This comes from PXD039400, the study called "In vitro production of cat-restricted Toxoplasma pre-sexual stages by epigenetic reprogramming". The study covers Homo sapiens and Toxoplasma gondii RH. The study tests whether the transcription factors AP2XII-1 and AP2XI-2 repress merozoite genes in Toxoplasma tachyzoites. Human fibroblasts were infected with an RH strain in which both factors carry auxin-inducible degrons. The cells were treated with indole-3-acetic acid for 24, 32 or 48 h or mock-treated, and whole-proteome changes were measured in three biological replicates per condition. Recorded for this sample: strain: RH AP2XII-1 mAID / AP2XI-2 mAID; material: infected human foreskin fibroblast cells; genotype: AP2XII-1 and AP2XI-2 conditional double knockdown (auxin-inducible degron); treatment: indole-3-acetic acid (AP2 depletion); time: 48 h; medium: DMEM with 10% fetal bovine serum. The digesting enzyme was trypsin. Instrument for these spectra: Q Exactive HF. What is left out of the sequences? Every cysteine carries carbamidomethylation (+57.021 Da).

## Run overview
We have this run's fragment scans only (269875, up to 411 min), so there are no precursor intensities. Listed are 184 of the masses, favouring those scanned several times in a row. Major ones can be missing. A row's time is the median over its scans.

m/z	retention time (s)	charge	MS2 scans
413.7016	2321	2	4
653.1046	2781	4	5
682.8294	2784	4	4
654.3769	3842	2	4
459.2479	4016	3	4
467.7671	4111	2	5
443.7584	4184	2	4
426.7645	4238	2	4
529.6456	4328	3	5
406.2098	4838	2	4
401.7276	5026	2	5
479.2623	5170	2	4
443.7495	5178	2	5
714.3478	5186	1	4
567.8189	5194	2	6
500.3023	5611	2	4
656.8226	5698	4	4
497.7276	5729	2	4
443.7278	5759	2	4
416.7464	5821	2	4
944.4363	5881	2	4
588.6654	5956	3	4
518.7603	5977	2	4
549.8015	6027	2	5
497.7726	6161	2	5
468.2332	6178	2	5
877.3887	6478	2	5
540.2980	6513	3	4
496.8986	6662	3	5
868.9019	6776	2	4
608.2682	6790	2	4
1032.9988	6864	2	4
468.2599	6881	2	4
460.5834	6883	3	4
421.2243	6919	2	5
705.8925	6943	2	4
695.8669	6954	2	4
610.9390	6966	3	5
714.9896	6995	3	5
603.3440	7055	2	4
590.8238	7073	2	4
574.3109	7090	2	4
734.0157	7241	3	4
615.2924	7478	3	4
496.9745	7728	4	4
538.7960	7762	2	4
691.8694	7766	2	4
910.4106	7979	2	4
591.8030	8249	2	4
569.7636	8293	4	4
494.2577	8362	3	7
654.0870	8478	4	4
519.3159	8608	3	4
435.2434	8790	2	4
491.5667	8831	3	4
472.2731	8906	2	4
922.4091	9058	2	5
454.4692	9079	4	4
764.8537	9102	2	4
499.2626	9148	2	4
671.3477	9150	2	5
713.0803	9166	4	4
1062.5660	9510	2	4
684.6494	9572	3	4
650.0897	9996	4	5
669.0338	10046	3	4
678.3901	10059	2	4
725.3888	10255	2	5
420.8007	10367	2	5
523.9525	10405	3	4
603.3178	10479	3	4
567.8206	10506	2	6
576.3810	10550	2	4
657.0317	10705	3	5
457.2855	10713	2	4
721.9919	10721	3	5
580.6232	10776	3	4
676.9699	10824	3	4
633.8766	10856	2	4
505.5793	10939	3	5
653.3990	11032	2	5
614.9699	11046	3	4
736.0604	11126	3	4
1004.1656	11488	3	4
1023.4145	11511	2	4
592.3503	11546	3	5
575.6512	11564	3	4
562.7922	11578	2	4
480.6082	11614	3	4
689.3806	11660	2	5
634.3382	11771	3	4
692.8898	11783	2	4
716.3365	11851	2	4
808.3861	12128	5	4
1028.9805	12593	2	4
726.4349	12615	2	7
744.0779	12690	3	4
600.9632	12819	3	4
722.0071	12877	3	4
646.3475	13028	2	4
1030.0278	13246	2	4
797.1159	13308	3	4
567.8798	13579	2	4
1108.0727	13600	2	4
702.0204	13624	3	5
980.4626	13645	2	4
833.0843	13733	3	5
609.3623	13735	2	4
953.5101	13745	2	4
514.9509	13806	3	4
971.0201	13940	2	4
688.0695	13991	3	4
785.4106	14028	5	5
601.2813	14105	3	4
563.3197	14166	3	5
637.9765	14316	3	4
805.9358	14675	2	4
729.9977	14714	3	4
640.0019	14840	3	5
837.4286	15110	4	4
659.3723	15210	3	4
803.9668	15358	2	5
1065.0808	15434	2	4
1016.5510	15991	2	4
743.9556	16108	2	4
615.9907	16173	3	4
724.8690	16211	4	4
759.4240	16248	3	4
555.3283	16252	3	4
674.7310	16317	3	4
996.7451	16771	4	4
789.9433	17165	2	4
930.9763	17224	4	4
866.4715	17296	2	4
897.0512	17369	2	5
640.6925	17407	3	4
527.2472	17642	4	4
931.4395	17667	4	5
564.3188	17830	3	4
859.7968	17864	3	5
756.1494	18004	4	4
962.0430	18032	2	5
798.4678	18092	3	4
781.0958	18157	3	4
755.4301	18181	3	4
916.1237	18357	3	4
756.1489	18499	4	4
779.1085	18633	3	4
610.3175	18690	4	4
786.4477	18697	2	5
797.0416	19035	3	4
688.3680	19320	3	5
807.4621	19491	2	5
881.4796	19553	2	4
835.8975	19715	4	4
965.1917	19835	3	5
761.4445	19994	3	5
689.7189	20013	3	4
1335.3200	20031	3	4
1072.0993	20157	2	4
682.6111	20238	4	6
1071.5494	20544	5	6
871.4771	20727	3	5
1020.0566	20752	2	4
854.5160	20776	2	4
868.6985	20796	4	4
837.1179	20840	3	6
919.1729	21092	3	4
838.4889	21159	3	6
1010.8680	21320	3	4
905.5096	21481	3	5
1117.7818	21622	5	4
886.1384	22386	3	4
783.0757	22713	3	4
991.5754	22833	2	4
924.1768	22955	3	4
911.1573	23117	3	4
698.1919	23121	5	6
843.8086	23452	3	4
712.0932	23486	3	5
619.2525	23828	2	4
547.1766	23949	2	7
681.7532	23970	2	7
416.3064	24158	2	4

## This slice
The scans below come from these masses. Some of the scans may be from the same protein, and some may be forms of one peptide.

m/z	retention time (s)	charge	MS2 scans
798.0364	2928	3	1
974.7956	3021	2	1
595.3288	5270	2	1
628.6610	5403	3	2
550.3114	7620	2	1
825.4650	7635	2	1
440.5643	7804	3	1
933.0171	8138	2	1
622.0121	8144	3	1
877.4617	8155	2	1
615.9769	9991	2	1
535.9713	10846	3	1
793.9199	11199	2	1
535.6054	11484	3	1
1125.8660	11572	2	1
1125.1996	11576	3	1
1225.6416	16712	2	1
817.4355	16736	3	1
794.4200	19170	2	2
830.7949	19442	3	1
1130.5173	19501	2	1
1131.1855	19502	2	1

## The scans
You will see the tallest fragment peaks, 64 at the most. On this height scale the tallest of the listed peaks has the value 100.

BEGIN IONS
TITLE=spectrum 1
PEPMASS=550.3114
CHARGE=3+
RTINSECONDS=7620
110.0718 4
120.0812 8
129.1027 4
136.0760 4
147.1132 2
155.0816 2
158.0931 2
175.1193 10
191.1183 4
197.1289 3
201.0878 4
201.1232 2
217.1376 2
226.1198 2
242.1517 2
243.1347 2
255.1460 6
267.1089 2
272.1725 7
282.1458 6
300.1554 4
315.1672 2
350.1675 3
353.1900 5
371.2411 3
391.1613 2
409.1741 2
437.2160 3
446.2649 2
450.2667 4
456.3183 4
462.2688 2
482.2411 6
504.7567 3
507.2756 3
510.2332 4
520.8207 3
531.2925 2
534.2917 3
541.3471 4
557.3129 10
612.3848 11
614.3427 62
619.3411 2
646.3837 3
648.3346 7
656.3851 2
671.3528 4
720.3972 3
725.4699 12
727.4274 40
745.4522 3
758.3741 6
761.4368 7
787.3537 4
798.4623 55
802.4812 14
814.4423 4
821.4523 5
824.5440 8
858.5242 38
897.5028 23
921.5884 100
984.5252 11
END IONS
Fragment annotation:
- 175.12: y1 +R
- 272.17: y2 +P
- 371.24: y3 +V
- 541.35: y5 +GI
- 612.38: y6 +A
- 725.47: y7 +I
- 824.54: y8 +V
- 921.59: y9 +P
- 158.09: y1-NH3
- 255.15: y2-NH3
- 191.12: a2
- 242.15: internal IAG
- 110.07: imm(H)
- 120.08: imm(F)
Proposed peptides:
#1 AFSGVEHPVIAGIVPR (confidence 0.99)

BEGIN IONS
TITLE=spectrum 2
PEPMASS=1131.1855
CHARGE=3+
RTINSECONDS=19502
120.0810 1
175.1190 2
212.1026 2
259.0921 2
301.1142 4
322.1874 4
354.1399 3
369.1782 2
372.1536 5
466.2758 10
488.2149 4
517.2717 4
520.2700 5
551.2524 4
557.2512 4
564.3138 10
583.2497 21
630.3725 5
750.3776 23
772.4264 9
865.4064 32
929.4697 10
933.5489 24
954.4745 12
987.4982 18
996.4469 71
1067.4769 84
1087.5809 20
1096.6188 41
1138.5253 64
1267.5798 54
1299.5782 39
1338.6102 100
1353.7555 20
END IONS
Fragment annotation:
- 175.12: y1 +R
- 322.19: y2 +F
- 564.31: y4 +EI
- 750.38: y6 +AD
- 865.41: y7 +D
- 996.45: y8 +M
- 1067.48: y9 +A
- 1138.53: y10 +A
- 1267.58: y11 +E
- 1338.61: y12 +A
- 301.11: b3 +EGN
- 372.15: b4 +A
- 583.25: b6 +PN
- 987.50: b10
- 354.14: b4-H2O
- 212.10: internal PN
- 259.09: internal EE
- 120.08: imm(F)
Proposed peptides:
#1 EGNAPNPPPIDGSFTEEEAVAEAAMDADEIFR picked at isotope +2 (confidence 0.90)

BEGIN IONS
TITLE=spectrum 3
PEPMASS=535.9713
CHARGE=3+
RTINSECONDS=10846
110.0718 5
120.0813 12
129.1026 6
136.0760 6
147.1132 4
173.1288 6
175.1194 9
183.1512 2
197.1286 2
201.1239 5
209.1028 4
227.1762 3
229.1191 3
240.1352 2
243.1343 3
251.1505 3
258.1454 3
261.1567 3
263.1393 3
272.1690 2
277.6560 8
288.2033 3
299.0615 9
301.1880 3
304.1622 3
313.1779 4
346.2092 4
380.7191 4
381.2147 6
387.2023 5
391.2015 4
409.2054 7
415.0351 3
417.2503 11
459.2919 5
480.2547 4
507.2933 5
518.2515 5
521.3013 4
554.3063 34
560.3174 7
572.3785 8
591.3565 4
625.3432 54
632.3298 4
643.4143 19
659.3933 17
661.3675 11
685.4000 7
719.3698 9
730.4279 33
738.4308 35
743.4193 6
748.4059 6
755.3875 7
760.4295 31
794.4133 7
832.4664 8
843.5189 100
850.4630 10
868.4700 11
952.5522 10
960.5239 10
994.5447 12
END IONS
Fragment annotation:
- 175.12: y1 +R
- 304.16: y2 +E
- 417.25: y3 +L
- 554.31: y4 +H
- 277.66: y4²⁺
- 625.34: y5 +A
- 313.18: y5²⁺
- 738.43: y6 +L
- 952.55: y8 +TL
- 755.39: b7
- 868.47: b8 +L
- 730.43: y13-NH3²⁺
- 507.29: b5-H2O
- 850.46: b8-H2O
- 110.07: imm(H)
Proposed peptides:
#1 EGPKLETLLAHLER (confidence 0.99)

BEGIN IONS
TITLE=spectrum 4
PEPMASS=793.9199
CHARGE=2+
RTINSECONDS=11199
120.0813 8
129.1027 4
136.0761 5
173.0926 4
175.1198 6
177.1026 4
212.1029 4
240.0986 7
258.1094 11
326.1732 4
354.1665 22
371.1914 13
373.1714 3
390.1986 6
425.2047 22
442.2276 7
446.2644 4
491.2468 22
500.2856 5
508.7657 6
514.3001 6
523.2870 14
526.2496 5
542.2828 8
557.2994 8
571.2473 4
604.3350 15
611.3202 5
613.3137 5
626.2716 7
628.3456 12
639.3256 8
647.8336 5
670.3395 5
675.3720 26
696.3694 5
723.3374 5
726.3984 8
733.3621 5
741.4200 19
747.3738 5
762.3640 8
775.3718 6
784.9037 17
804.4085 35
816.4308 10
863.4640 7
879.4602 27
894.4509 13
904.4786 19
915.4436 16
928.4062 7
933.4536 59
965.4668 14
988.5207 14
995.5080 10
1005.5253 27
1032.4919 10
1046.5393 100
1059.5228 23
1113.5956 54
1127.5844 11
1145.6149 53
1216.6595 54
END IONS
Fragment annotation:
- 390.20: y3 +NEK
- 491.25: y4 +T
- 604.34: y5 +L
- 675.37: y6 +A
- 804.41: y7 +E
- 933.45: y8 +E
- 1046.54: y9 +I
- 1145.61: y10 +V
- 1216.66: y11 +A
- 258.11: b2 +QE
- 371.19: b3 +L
- 442.23: b4 +A
- 129.10: y1-H2O
- 373.17: y3-NH3
- 915.44: y8-H2O
- 1127.58: y10-H2O
- 240.10: b2-H2O
- 354.17: b3-NH3
- 425.20: b4-NH3
- 523.29: b5-H2O
- 894.45: b8-H2O
- 784.90: parent-H2O²⁺
Proposed peptides:
#1 QELAVIEEALTNEK (confidence 0.99)

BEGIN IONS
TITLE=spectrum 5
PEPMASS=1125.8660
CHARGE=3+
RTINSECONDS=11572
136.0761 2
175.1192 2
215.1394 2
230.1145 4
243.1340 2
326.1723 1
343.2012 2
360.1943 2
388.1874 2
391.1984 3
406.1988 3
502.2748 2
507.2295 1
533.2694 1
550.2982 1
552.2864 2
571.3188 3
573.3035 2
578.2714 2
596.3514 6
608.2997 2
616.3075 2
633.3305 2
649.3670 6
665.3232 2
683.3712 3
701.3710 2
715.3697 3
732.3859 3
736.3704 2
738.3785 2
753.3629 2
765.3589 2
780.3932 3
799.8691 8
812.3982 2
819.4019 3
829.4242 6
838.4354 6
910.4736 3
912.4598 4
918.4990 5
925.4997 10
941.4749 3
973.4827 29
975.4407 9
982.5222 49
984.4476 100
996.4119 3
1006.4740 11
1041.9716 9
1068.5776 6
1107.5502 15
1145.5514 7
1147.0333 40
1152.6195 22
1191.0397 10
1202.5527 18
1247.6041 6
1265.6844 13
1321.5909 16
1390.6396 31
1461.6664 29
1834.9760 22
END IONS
Fragment annotation:
- 175.12: y1 +R
- 360.19: y3 +AN
- 502.27: y5 +AA
- 573.30: y6 +A
- 701.37: y7 +Q
- 829.42: y9 +GA
- 973.48: y11 +GS
- 1145.55: y13 +GD
- 1202.55: y14 +G
- 1390.64: y16 +ST
- 1461.67: y17 +A
- 799.87: y18²⁺ +H
- 984.45: y22²⁺
- 1041.97: y23²⁺ +D
- 1147.03: y25²⁺ +PL
- 1321.59: y28²⁺ +DFS
- 243.13: b2 +EI
- 406.20: b3 +Y
- 633.33: b5 +LN
- 732.39: b6 +V
- 812.40: y9-NH3
- 975.44: y22-H2O²⁺
- 388.19: b3-H2O
- 616.31: b5-NH3
- 715.37: b6-NH3
- 215.14: a2
- 326.17: internal PLD
- 391.20: internal YLN
- 507.23: internal PNASH
- 578.27: internal PNASHA
- 136.08: imm(Y)
Proposed peptides:
#1 EIYLNVDFSPLDPNASHASTGGDGSGAQAAAANR picked at isotope +2 (confidence 0.98)

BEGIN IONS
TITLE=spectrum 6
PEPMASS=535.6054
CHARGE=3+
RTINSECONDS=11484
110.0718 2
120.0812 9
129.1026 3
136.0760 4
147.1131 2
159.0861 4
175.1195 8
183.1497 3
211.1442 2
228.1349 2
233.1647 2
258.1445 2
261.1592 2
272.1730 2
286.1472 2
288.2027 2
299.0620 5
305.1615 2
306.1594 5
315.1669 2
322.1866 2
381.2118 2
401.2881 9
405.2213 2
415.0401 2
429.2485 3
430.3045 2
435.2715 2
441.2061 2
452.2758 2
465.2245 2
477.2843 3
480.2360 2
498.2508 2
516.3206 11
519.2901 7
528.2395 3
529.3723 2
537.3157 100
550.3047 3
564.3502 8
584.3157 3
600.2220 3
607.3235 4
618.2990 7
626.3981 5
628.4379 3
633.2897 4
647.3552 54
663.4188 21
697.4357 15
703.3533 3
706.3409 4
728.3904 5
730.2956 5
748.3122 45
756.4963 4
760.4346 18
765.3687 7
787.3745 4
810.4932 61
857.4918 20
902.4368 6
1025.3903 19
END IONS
Fragment annotation:
- 175.12: y1 +R
- 288.20: y2 +L
- 401.29: y3 +L
- 516.32: y4 +D
- 647.36: y5 +M
- 760.43: y6 +L
- 857.49: y7 +P
- 429.25: y7²⁺
- 315.17: b3 +KAD
- 633.29: b7
- 748.31: b8 +D
- 441.21: b5-H2O
- 528.24: b6-H2O
- 730.30: b8-H2O
Proposed peptides:
#1 KADGSSSDPLMDLLR (confidence 0.99)
Likely also present: TGVFVLLYR (2+), giving b3 258.14, y4 564.35, y5 663.42, y6 810.49

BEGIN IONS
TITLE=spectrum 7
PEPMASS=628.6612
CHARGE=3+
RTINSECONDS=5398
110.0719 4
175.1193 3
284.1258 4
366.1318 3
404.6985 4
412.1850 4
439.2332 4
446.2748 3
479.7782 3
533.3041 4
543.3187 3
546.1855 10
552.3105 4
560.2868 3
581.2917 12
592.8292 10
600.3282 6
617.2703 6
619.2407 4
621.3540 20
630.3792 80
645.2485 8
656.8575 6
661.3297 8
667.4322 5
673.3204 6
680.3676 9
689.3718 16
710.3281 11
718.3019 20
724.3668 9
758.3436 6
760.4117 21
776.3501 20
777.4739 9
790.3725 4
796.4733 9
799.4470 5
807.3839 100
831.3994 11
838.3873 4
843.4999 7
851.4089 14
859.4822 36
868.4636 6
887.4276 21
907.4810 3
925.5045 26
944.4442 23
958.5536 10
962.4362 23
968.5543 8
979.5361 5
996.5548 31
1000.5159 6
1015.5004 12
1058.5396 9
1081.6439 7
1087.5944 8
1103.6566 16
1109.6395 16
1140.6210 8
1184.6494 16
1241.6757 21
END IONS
Fragment annotation:
- 175.12: y1 +R
- 439.23: y3 +TY
- 552.31: y4 +I
- 689.37: y5 +H
- 760.41: y6 +A
- 859.48: y7 +V
- 958.55: y8 +V
- 479.78: y8²⁺
- 1087.59: y9 +E
- 1184.65: y10 +P
- 592.83: y10²⁺
- 1241.68: y11 +G
- 656.86: y12²⁺ +A
- 284.13: b3-H2O
- 412.19: b5-H2O
- 110.07: imm(H)
Proposed peptides:
#1 EATGAAAAGPEVVAHITYR (confidence 0.99)

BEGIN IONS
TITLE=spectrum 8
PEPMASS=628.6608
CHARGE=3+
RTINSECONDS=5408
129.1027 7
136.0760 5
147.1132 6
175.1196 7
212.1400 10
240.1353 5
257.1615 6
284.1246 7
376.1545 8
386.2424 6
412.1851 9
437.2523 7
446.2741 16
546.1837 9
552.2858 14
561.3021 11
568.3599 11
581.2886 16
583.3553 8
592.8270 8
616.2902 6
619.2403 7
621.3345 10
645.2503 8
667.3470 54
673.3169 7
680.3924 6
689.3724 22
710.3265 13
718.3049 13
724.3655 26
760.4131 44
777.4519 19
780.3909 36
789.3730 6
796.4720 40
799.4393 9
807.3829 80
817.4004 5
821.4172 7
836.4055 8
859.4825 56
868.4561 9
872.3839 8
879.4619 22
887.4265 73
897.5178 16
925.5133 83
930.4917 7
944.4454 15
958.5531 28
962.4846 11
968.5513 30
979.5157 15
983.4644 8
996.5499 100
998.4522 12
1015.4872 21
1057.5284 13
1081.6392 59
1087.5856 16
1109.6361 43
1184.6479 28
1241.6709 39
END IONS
Same precursor as scan 7 and at about the same time. Shared peaks include that scan's y5, y6, y7, y8, y9, y10, y10²⁺ and y11.
Fragment annotation:
- 175.12: y1 +R
- 689.37: y5
- 760.41: y6 +A
- 859.48: y7 +V
- 958.55: y8 +V
- 1087.59: y9 +E
- 1184.65: y10 +P
- 592.83: y10²⁺
- 1241.67: y11 +G
- 621.33: y11²⁺
- 284.12: b3-H2O
- 412.19: b5-H2O
- 136.08: imm(Y)
Proposed peptides:
#1 EATGAAAAGPEVVAHITYR (confidence 0.90)

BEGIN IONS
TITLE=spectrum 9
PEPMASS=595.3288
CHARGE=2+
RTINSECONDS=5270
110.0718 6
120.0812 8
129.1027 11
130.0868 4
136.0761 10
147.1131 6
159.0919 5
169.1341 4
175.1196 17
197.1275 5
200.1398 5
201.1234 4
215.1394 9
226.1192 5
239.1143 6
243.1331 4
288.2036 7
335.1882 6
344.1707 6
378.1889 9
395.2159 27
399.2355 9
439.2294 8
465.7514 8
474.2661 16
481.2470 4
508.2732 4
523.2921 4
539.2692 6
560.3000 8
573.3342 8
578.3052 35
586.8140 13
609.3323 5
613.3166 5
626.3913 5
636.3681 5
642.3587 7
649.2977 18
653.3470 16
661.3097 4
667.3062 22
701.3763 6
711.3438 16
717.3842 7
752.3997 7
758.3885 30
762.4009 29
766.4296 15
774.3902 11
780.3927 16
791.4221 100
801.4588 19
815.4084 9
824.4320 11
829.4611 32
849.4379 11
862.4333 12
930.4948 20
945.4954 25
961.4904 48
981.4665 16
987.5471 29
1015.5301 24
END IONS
Fragment annotation:
- 175.12: y1 +R
- 508.27: y3 +FW
- 791.42: y6 +PVS
- 474.27: y7²⁺ +R
- 243.13: b2 +LE
- 399.24: b3 +R
- 829.46: b7
- 1015.53: b8 +W
- 344.17: y2-NH3
- 774.39: y6-NH3
- 930.49: y7-NH3
- 465.75: y7-NH3²⁺
- 215.14: a2
- 801.46: a7
- 987.55: a8
- 586.81: parent-NH3²⁺
- 120.08: imm(F)
- 159.09: imm(W)
Proposed peptides:
#1 LERPVSFWR (confidence 0.65)

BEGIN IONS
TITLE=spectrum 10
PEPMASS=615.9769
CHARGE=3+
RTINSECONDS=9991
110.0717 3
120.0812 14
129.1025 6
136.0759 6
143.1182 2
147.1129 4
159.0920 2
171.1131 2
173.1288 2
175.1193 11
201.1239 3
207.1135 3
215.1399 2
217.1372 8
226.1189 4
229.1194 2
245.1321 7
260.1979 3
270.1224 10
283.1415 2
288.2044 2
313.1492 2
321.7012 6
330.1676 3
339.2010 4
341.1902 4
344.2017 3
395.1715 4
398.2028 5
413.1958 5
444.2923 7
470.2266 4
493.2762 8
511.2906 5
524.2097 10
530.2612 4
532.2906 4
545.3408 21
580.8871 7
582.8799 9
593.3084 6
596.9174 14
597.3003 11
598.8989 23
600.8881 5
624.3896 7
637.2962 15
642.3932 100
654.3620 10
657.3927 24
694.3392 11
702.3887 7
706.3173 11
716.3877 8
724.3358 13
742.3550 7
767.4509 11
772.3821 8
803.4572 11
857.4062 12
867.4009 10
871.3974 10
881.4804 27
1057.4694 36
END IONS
Fragment annotation:
- 175.12: y1 +R
- 444.29: y4 +AVV
- 545.34: y5 +T
- 642.39: y6 +P
- 321.70: y6²⁺
- 395.17: b4
- 524.21: b5 +E
- 637.30: b6 +L
- 724.34: b7 +S
- 871.40: b8 +F
- 1057.47: b10 +EG
- 624.39: y6-H2O
- 706.32: b7-H2O
- 143.12: internal AV-CO
- 171.11: internal AV
- 173.13: internal LS-CO
- 201.12: internal LS
- 330.17: internal ELS
- 110.07: imm(H)
- 120.08: imm(F)
Proposed peptides:
#1 GAEHELSFEGFPTAVVR (confidence 0.99)

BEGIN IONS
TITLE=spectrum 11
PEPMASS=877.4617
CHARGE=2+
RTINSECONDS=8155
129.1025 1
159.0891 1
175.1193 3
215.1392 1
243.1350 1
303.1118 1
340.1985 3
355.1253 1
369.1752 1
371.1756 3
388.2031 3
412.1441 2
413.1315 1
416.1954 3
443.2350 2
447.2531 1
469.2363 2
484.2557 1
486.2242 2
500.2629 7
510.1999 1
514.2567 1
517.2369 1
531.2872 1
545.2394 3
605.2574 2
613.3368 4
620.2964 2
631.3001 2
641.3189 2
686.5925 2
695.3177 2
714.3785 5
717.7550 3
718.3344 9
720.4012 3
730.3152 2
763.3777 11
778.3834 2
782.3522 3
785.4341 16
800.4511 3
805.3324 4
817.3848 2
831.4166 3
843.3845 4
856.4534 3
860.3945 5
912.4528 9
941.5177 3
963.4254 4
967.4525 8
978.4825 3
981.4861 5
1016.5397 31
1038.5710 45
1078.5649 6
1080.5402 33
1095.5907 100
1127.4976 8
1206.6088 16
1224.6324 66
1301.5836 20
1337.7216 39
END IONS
Fragment annotation:
- 175.12: y1 +R
- 443.24: y4 +PGN
- 500.26: y5 +G
- 613.34: y6 +L
- 785.43: y8 +AT
- 941.52: y10 +GV
- 1038.57: y11 +P
- 1095.59: y12 +G
- 1224.63: y13 +E
- 1337.72: y14 +L
- 303.11: b4
- 416.20: b5 +L
- 1078.56: y12-NH3
- 1206.61: y13-H2O
- 388.20: a5
- 215.14: internal TL
- 243.14: internal LE
Proposed peptides:
#1 GGGMLLEGPGVATLGPGNR picked at isotope +1 (confidence 0.99)

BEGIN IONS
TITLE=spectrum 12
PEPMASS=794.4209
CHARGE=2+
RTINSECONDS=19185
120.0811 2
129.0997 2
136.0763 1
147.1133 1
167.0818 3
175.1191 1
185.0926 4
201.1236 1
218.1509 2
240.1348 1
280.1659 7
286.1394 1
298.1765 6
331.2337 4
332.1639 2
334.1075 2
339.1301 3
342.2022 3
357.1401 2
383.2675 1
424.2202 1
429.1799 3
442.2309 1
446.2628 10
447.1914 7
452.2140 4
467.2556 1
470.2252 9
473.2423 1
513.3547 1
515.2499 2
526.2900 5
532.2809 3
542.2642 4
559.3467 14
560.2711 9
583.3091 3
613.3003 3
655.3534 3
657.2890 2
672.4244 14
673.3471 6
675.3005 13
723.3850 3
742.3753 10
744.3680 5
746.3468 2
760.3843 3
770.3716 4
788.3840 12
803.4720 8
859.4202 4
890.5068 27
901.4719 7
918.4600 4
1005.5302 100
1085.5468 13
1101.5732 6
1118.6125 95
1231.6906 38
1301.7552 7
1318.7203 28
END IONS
Fragment annotation:
- 147.11: y1 +K
- 218.15: y2 +A
- 331.23: y3 +L
- 446.26: y4 +D
- 559.35: y5 +L
- 672.42: y6 +I
- 803.47: y7 +M
- 890.51: y8 +S
- 1005.53: y9 +D
- 1118.61: y10 +L
- 1231.69: y11 +L
- 1318.72: y12 +S
- 357.14: b4
- 470.23: b5 +L
- 583.31: b6 +L
- 201.12: y2-NH3
- 1101.57: y10-NH3
- 339.13: b4-H2O
- 452.21: b5-H2O
- 442.23: a5
- 167.08: internal PS-H2O
- 185.09: internal PS
- 280.17: internal PSL-H2O
- 298.18: internal PSL
- 332.16: internal SMI
- 334.11: internal DSM
- 342.20: internal LLD
- 447.19: internal LDSM
- 473.24: internal MILD
- 526.29: internal PSLLD
Proposed peptides:
#1 GDPSLLDSMILDLAK (confidence 0.99)

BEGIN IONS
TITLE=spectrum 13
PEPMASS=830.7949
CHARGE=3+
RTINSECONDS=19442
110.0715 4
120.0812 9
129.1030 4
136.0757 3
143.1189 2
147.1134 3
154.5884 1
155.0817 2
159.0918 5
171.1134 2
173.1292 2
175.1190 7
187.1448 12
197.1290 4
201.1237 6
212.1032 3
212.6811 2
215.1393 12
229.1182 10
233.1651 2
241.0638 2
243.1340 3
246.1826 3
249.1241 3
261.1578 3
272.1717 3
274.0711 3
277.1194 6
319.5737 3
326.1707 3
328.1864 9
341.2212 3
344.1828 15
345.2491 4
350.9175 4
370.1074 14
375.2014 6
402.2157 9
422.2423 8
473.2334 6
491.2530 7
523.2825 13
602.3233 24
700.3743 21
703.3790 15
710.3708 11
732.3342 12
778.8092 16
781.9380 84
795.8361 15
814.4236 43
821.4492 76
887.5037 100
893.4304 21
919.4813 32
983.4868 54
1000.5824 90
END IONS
Fragment annotation:
- 175.12: y1 +R
- 703.38: y6
- 887.50: y8 +AL
- 1000.58: y9 +I
- 781.94: y14²⁺
- 215.14: b2 +TL
- 344.18: b3 +E
- 491.25: b4 +F
- 821.45: y15-H2O²⁺
- 197.13: b2-H2O
- 326.17: b3-H2O
- 473.23: b4-H2O
- 700.37: b6-H2O
- 187.14: a2
- 173.13: internal LS-CO
- 201.12: internal LS
- 212.10: internal PN
- 243.13: internal LE
- 249.12: internal EF-CO
- 277.12: internal EF
- 341.22: internal LNL
- 375.20: internal FLN
- 422.24: internal NLPP
- 110.07: imm(H)
- 120.08: imm(F)
Proposed peptides:
#1 TLEFLNLPPNLTHIALQEALSR (confidence 0.90)

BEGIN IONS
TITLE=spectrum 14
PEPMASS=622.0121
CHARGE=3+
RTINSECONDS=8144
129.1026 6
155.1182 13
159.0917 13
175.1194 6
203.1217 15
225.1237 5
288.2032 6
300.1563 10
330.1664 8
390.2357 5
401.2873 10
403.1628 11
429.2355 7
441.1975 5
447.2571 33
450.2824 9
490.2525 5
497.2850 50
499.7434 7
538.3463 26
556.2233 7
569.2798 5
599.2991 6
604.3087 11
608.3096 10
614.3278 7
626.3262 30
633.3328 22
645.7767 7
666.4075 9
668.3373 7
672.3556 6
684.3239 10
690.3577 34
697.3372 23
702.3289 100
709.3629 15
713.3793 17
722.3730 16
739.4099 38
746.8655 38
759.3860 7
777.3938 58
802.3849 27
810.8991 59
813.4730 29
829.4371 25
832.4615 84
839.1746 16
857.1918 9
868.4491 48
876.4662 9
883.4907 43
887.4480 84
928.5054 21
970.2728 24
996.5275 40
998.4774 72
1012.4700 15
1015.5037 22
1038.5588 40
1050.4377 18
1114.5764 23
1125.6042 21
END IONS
Fragment annotation:
- 175.12: y1 +R
- 497.29: y5
- 626.33: y6 +E
- 739.41: y7 +I
- 868.45: y8 +E
- 1038.56: y10 +GI
- 713.38: b6
- 883.49: b8 +IG
- 1125.60: b10 +IE
- 608.31: y6-H2O
- 300.16: internal EIG
Proposed peptides:
#1 KLEVNEIGIEIEPAGPR (confidence 0.99)

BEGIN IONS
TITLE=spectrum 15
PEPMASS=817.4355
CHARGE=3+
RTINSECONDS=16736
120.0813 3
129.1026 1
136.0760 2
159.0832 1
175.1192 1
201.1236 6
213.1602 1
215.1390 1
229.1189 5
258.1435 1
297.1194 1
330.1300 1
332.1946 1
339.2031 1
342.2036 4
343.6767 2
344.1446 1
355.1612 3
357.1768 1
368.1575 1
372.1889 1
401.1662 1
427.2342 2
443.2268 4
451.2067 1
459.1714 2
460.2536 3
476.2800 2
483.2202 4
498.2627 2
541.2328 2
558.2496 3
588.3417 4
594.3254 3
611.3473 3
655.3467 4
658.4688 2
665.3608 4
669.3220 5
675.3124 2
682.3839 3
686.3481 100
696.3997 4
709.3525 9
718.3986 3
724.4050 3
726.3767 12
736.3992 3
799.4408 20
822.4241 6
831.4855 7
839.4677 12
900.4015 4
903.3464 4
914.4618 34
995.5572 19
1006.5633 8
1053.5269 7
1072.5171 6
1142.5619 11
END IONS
Fragment annotation:
- 332.19: y3 +QGK
- 460.25: y4 +Q
- 686.35: y6 +PE
- 343.68: y6²⁺
- 799.44: y7 +I
- 914.46: y8 +D
- 1142.56: y10 +DI
- 229.12: b2 +DI
- 342.20: b3 +L
- 655.35: b6 +ANQ
- 726.38: b7 +A
- 839.47: b8 +L
- 129.10: y1-H2O
- 443.23: y4-NH3
- 669.32: y6-NH3
- 709.35: b7-NH3
- 1006.56: b10-NH3
- 201.12: a2
- 330.13: internal VDD
- 344.14: internal DDI
- 355.16: internal PEQ
- 357.18: internal AAVD
- 401.17: internal AVDD
- 427.23: internal LANQ
- 459.17: internal DDID
- 483.22: internal PEQQ
Proposed peptides:
#1 DILANQALLAAVDDIDIPEQQGK (confidence 0.99)

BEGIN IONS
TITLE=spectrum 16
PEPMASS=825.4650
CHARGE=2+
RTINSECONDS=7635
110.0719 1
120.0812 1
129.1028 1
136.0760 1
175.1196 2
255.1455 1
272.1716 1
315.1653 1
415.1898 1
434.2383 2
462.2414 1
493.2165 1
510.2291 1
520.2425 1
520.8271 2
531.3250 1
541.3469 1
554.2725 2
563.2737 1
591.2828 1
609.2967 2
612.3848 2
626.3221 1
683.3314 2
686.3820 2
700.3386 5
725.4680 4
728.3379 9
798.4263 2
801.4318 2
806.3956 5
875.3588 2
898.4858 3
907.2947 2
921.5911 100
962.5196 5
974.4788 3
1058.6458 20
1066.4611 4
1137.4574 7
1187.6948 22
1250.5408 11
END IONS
Fragment annotation:
- 175.12: y1 +R
- 272.17: y2 +P
- 541.35: y5 +GIV
- 612.38: y6 +A
- 725.47: y7 +I
- 921.59: y9 +PV
- 1058.65: y10 +H
- 1187.69: y11 +E
- 462.24: b5
- 591.28: b6 +E
- 728.34: b7 +H
- 255.15: y2-NH3
- 434.24: a5
- 700.34: a7
- 110.07: imm(H)
- 120.08: imm(F)
Proposed peptides:
#1 AFSGVEHPVIAGIVPR picked at isotope +1 (confidence 0.99)

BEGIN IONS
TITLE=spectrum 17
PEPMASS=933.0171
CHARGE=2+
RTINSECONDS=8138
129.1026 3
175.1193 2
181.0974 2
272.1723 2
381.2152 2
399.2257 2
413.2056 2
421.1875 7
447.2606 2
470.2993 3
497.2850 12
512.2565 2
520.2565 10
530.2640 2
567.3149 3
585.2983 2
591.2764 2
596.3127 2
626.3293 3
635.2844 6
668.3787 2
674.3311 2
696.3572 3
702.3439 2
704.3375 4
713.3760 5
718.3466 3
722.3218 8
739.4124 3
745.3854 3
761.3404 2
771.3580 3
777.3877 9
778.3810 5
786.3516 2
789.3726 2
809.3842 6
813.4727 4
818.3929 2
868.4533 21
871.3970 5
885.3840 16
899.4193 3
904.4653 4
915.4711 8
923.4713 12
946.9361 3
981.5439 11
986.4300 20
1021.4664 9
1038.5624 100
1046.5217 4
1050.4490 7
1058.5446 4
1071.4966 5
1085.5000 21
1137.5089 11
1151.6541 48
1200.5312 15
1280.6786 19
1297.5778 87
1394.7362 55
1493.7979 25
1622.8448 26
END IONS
Fragment annotation:
- 175.12: y1 +R
- 272.17: y2 +P
- 497.29: y5 +PAG
- 626.33: y6 +E
- 739.41: y7 +I
- 868.45: y8 +E
- 981.54: y9 +I
- 1038.56: y10 +G
- 1151.65: y11 +I
- 1280.68: y12 +E
- 1394.74: y13 +N
- 1493.80: y14 +V
- 1622.84: y15 +E
- 470.30: b4
- 713.38: b6 +NE
- 567.31: b5-NH3
- 696.36: b6-NH3
Proposed peptides:
#1 KLEVNEIGIEIEPAGPR picked at isotope +1 (confidence 0.99)

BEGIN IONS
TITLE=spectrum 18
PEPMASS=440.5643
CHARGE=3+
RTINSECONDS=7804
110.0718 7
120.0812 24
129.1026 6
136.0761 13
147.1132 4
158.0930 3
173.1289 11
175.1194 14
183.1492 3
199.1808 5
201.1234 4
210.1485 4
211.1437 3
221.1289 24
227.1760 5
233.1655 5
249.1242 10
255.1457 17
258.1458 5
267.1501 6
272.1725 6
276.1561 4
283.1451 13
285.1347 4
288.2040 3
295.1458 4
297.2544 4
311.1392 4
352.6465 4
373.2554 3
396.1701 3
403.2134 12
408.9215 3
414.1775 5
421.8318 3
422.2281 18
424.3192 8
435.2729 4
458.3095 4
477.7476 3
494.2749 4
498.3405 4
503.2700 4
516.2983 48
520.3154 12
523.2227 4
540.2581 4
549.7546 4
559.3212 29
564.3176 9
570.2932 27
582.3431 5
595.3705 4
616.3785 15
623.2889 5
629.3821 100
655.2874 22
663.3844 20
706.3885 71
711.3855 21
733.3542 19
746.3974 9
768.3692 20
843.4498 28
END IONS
Fragment annotation:
- 175.12: y1 +R
- 373.26: y3 +VV
- 559.32: y5 +GE
- 706.39: y6 +F
- 843.45: y7 +H
- 422.23: y7²⁺
- 201.12: b2 +SL
- 158.09: y1-NH3
- 477.75: y8-H2O²⁺
- 173.13: a2
- 396.17: internal FEH-H2O
- 414.18: internal FEH
- 110.07: imm(H)
- 120.08: imm(F)
Proposed peptides:
#1 SLFEHFGEVVR (confidence 0.99)

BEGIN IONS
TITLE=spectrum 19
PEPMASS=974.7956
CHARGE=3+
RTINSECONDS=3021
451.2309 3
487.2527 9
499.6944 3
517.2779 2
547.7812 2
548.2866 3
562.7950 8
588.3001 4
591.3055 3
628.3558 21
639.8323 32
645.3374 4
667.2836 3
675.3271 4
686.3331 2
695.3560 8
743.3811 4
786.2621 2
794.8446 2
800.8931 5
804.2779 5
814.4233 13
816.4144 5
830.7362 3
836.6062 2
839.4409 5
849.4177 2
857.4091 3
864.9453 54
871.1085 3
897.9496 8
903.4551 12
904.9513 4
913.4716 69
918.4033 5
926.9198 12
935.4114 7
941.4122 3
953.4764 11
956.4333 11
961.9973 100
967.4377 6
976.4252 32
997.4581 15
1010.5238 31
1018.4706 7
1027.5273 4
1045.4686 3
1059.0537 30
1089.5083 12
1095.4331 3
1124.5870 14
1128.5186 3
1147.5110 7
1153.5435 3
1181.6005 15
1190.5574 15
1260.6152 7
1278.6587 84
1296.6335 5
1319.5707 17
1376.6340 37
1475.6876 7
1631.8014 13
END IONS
Fragment annotation:
- 628.36: y7
- 743.38: y8 +D
- 814.42: y9 +A
- 913.47: y10 +V
- 1027.53: y12 +GG
- 1124.59: y13 +P
- 562.80: y13²⁺
- 1181.60: y14 +G
- 591.31: y14²⁺
- 1278.66: y15 +P
- 639.83: y15²⁺
- 816.41: y18²⁺ +PQQ
- 864.95: y19²⁺ +P
- 962.00: y21²⁺ +PP
- 1010.52: y22²⁺ +P
- 1059.05: y23²⁺ +P
- 804.28: b8
- 1095.43: b11 +PPP
- 953.48: y11-NH3
- 695.36: y16-NH3²⁺
- 904.95: y20-NH3²⁺
- 786.26: b8-H2O
- 451.23: internal PPQQ
- 517.28: internal PPPPQ
- 548.29: internal PPPQQ
- 645.34: internal PPPPQQ
Proposed peptides:
#1 GGQSGPCCPPPPPPQQPGPGGVADGRPGGGK picked at isotope +2 (confidence 0.90)

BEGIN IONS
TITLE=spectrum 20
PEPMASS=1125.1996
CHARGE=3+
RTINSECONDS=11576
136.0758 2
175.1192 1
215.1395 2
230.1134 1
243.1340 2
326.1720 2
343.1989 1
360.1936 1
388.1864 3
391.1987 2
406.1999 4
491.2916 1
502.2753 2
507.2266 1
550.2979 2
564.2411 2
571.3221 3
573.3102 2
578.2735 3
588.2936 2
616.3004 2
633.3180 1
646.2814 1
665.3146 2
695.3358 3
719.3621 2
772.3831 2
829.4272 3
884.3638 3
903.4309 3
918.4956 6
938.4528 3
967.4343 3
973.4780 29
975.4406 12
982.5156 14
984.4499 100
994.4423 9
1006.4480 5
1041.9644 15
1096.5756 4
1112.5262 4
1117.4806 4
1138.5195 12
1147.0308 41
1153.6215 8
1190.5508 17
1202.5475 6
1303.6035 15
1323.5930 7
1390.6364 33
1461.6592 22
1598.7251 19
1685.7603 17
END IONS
Fragment annotation:
- 175.12: y1 +R
- 360.19: y3 +AN
- 502.28: y5 +AA
- 573.31: y6 +A
- 829.43: y9 +GAQ
- 973.48: y11 +GS
- 1202.55: y14 +GGD
- 1303.60: y15 +T
- 1390.64: y16 +S
- 1461.66: y17 +A
- 1598.73: y18 +H
- 1685.76: y19 +S
- 984.45: y22²⁺ +PNA
- 1041.96: y23²⁺ +D
- 1147.03: y25²⁺ +PL
- 1190.55: y26²⁺ +S
- 243.13: b2 +EI
- 406.20: b3 +Y
- 633.32: b5 +LN
- 975.44: y22-H2O²⁺
- 1138.52: y25-NH3²⁺
- 388.19: b3-H2O
- 616.30: b5-NH3
- 215.14: a2
- 326.17: internal PLD
- 391.20: internal YLN
- 136.08: imm(Y)
Proposed peptides:
#1 EIYLNVDFSPLDPNASHASTGGDGSGAQAAAANR (confidence 0.99)

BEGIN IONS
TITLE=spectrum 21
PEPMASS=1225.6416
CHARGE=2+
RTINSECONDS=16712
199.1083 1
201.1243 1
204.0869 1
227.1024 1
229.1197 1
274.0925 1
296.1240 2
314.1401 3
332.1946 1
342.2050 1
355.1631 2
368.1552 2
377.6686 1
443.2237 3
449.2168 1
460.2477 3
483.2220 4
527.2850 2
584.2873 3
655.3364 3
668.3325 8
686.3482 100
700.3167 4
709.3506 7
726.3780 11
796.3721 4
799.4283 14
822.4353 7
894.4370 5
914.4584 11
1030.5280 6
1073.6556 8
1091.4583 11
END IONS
Same neutral mass as scan 15, in a different charge state and at about the same time. Recurring here: that scan's b3, b6, b7, y3, y4, y6, y7 and y8.
Fragment annotation:
- 332.19: y3 +QGK
- 460.25: y4 +Q
- 686.35: y6 +PE
- 799.43: y7 +I
- 914.46: y8 +D
- 229.12: b2 +DI
- 342.21: b3 +L
- 527.29: b5 +AN
- 655.34: b6 +Q
- 726.38: b7 +A
- 443.22: y4-NH3
- 668.33: y6-H2O
- 709.35: b7-NH3
- 822.44: b8-NH3
- 201.12: a2
- 199.11: internal PE-CO
- 227.10: internal PE
- 355.16: internal PEQ
- 483.22: internal PEQQ
Proposed peptides:
#1 DILANQALLAAVDDIDIPEQQGK (confidence 0.90)

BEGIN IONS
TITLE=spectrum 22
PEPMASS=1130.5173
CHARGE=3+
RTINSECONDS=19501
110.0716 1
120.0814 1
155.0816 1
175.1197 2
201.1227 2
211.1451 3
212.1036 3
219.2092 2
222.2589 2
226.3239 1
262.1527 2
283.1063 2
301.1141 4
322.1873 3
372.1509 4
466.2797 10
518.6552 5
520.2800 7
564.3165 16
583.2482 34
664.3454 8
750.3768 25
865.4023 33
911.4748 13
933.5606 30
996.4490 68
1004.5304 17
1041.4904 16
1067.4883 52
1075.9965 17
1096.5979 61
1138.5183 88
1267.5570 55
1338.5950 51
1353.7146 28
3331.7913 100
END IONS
Fragment annotation:
- 175.12: y1 +R
- 322.19: y2 +F
- 564.32: y4 +EI
- 750.38: y6 +AD
- 865.40: y7 +D
- 996.45: y8 +M
- 1067.49: y9 +A
- 1138.52: y10 +A
- 1267.56: y11 +E
- 1338.60: y12 +A
- 301.11: b3 +EGN
- 372.15: b4 +A
- 583.25: b6 +PN
- 283.11: b3-H2O
- 211.15: internal PI
- 212.10: internal PN
- 520.28: internal PPPID
- 120.08: imm(F)
Proposed peptides:
#1 EGNAPNPPPIDGSFTEEEAVAEAAMDADEIFR (confidence 0.90)

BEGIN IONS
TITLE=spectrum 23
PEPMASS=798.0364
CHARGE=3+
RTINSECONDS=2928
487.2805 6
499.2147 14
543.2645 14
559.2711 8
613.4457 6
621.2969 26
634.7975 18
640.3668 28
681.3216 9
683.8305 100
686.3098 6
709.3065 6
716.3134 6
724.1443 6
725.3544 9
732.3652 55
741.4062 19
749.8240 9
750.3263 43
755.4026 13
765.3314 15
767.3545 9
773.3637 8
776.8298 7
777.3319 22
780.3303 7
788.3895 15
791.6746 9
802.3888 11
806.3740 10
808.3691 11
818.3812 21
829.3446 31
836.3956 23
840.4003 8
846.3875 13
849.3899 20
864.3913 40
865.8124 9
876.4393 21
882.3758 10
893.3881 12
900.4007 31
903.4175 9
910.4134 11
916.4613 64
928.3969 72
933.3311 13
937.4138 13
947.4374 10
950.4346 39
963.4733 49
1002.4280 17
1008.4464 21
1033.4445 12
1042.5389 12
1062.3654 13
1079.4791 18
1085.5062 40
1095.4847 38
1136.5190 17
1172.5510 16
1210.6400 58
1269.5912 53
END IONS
Fragment annotation:
- 773.36: y8
- 1085.51: y12
- 543.26: y12²⁺
- 1172.55: y13 +S
- 1269.59: y14 +P
- 683.83: y15²⁺ +P
- 732.37: y16²⁺ +P
- 928.40: b10
- 900.40: y10-NH3
- 765.33: b9-CH4SO
- 864.39: b10-CH4SO
Proposed peptides:
#1 HTGGM[+15.9949]SQGGVPPPSPASGGGGPVACR picked at isotope +1 (confidence 0.60)

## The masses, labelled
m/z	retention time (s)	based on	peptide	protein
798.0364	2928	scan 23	HTGGM[+15.9949]SQGGVPPPSPASGGGGPVACR picked at isotope +1 (uncertain)	RRM domain-containing protein (A0A7J6K7D6), if the peptide is right
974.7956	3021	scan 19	GGQSGPCCPPPPPPQQPGPGGVADGRPGGGK picked at isotope +2	RRM domain-containing protein (A0A7J6K7D6)
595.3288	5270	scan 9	LERPVSFWR (uncertain)	RRM domain-containing protein (A0A7J6K7D6), if the peptide is right
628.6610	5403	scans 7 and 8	EATGAAAAGPEVVAHITYR	RRM domain-containing protein (A0A7J6K7D6)
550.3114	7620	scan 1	AFSGVEHPVIAGIVPR	Putative myosin heavy chain (A0A7J6KEV8)
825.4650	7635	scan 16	AFSGVEHPVIAGIVPR picked at isotope +1	Putative myosin heavy chain (A0A7J6KEV8)
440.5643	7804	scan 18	SLFEHFGEVVR	RRM domain-containing protein (A0A7J6K7D6)
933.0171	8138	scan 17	KLEVNEIGIEIEPAGPR picked at isotope +1	RRM domain-containing protein (A0A7J6K7D6)
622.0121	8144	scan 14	KLEVNEIGIEIEPAGPR	RRM domain-containing protein (A0A7J6K7D6)
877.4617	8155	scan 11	GGGMLLEGPGVATLGPGNR picked at isotope +1	RRM domain-containing protein (A0A7J6K7D6)
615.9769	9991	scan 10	GAEHELSFEGFPTAVVR	Putative myosin heavy chain (A0A7J6KEV8)
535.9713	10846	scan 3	EGPKLETLLAHLER	Putative myosin heavy chain (A0A7J6KEV8)
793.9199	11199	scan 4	QELAVIEEALTNEK	Putative myosin heavy chain (A0A7J6KEV8)
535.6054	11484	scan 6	KADGSSSDPLMDLLR	RRM domain-containing protein (A0A7J6K7D6)
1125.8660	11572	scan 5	EIYLNVDFSPLDPNASHASTGGDGSGAQAAAANR picked at isotope +2	RRM domain-containing protein (A0A7J6K7D6)
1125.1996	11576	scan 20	EIYLNVDFSPLDPNASHASTGGDGSGAQAAAANR	RRM domain-containing protein (A0A7J6K7D6)
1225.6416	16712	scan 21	DILANQALLAAVDDIDIPEQQGK	Putative myosin heavy chain (A0A7J6KEV8)
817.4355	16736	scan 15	DILANQALLAAVDDIDIPEQQGK	Putative myosin heavy chain (A0A7J6KEV8)
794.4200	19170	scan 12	GDPSLLDSMILDLAK	RRM domain-containing protein (A0A7J6K7D6)
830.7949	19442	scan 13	TLEFLNLPPNLTHIALQEALSR	RRM domain-containing protein (A0A7J6K7D6)
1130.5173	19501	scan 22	EGNAPNPPPIDGSFTEEEAVAEAAMDADEIFR	Putative myosin heavy chain (A0A7J6KEV8)
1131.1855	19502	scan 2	EGNAPNPPPIDGSFTEEEAVAEAAMDADEIFR picked at isotope +2	Putative myosin heavy chain (A0A7J6KEV8)

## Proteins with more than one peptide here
- Scans 1, 2, 3, 4, 10, 15, 16, 21 and 22: 6 peptides of Putative myosin heavy chain (TGRH88_022490, A0A7J6KEV8, Toxoplasma gondii). These scans cover residues 697-719, 788-801, 811-842, 912-925, 1052-1067 and 1100-1116 of its 1124 residues.
- Scans 5, 6, 7, 8, 11, 12, 13, 14, 17, 18, 19 and 20: 9 peptides of RRM domain-containing protein (TGRH88_033340, A0A7J6K7D6, Toxoplasma gondii). These scans cover residues 277-298, 527-557, 980-998, 1009-1025, 1051-1061, 1096-1129, 1347-1365 and 1505-1534 of its 2122 residues. Scans 9 and 23 may belong here too.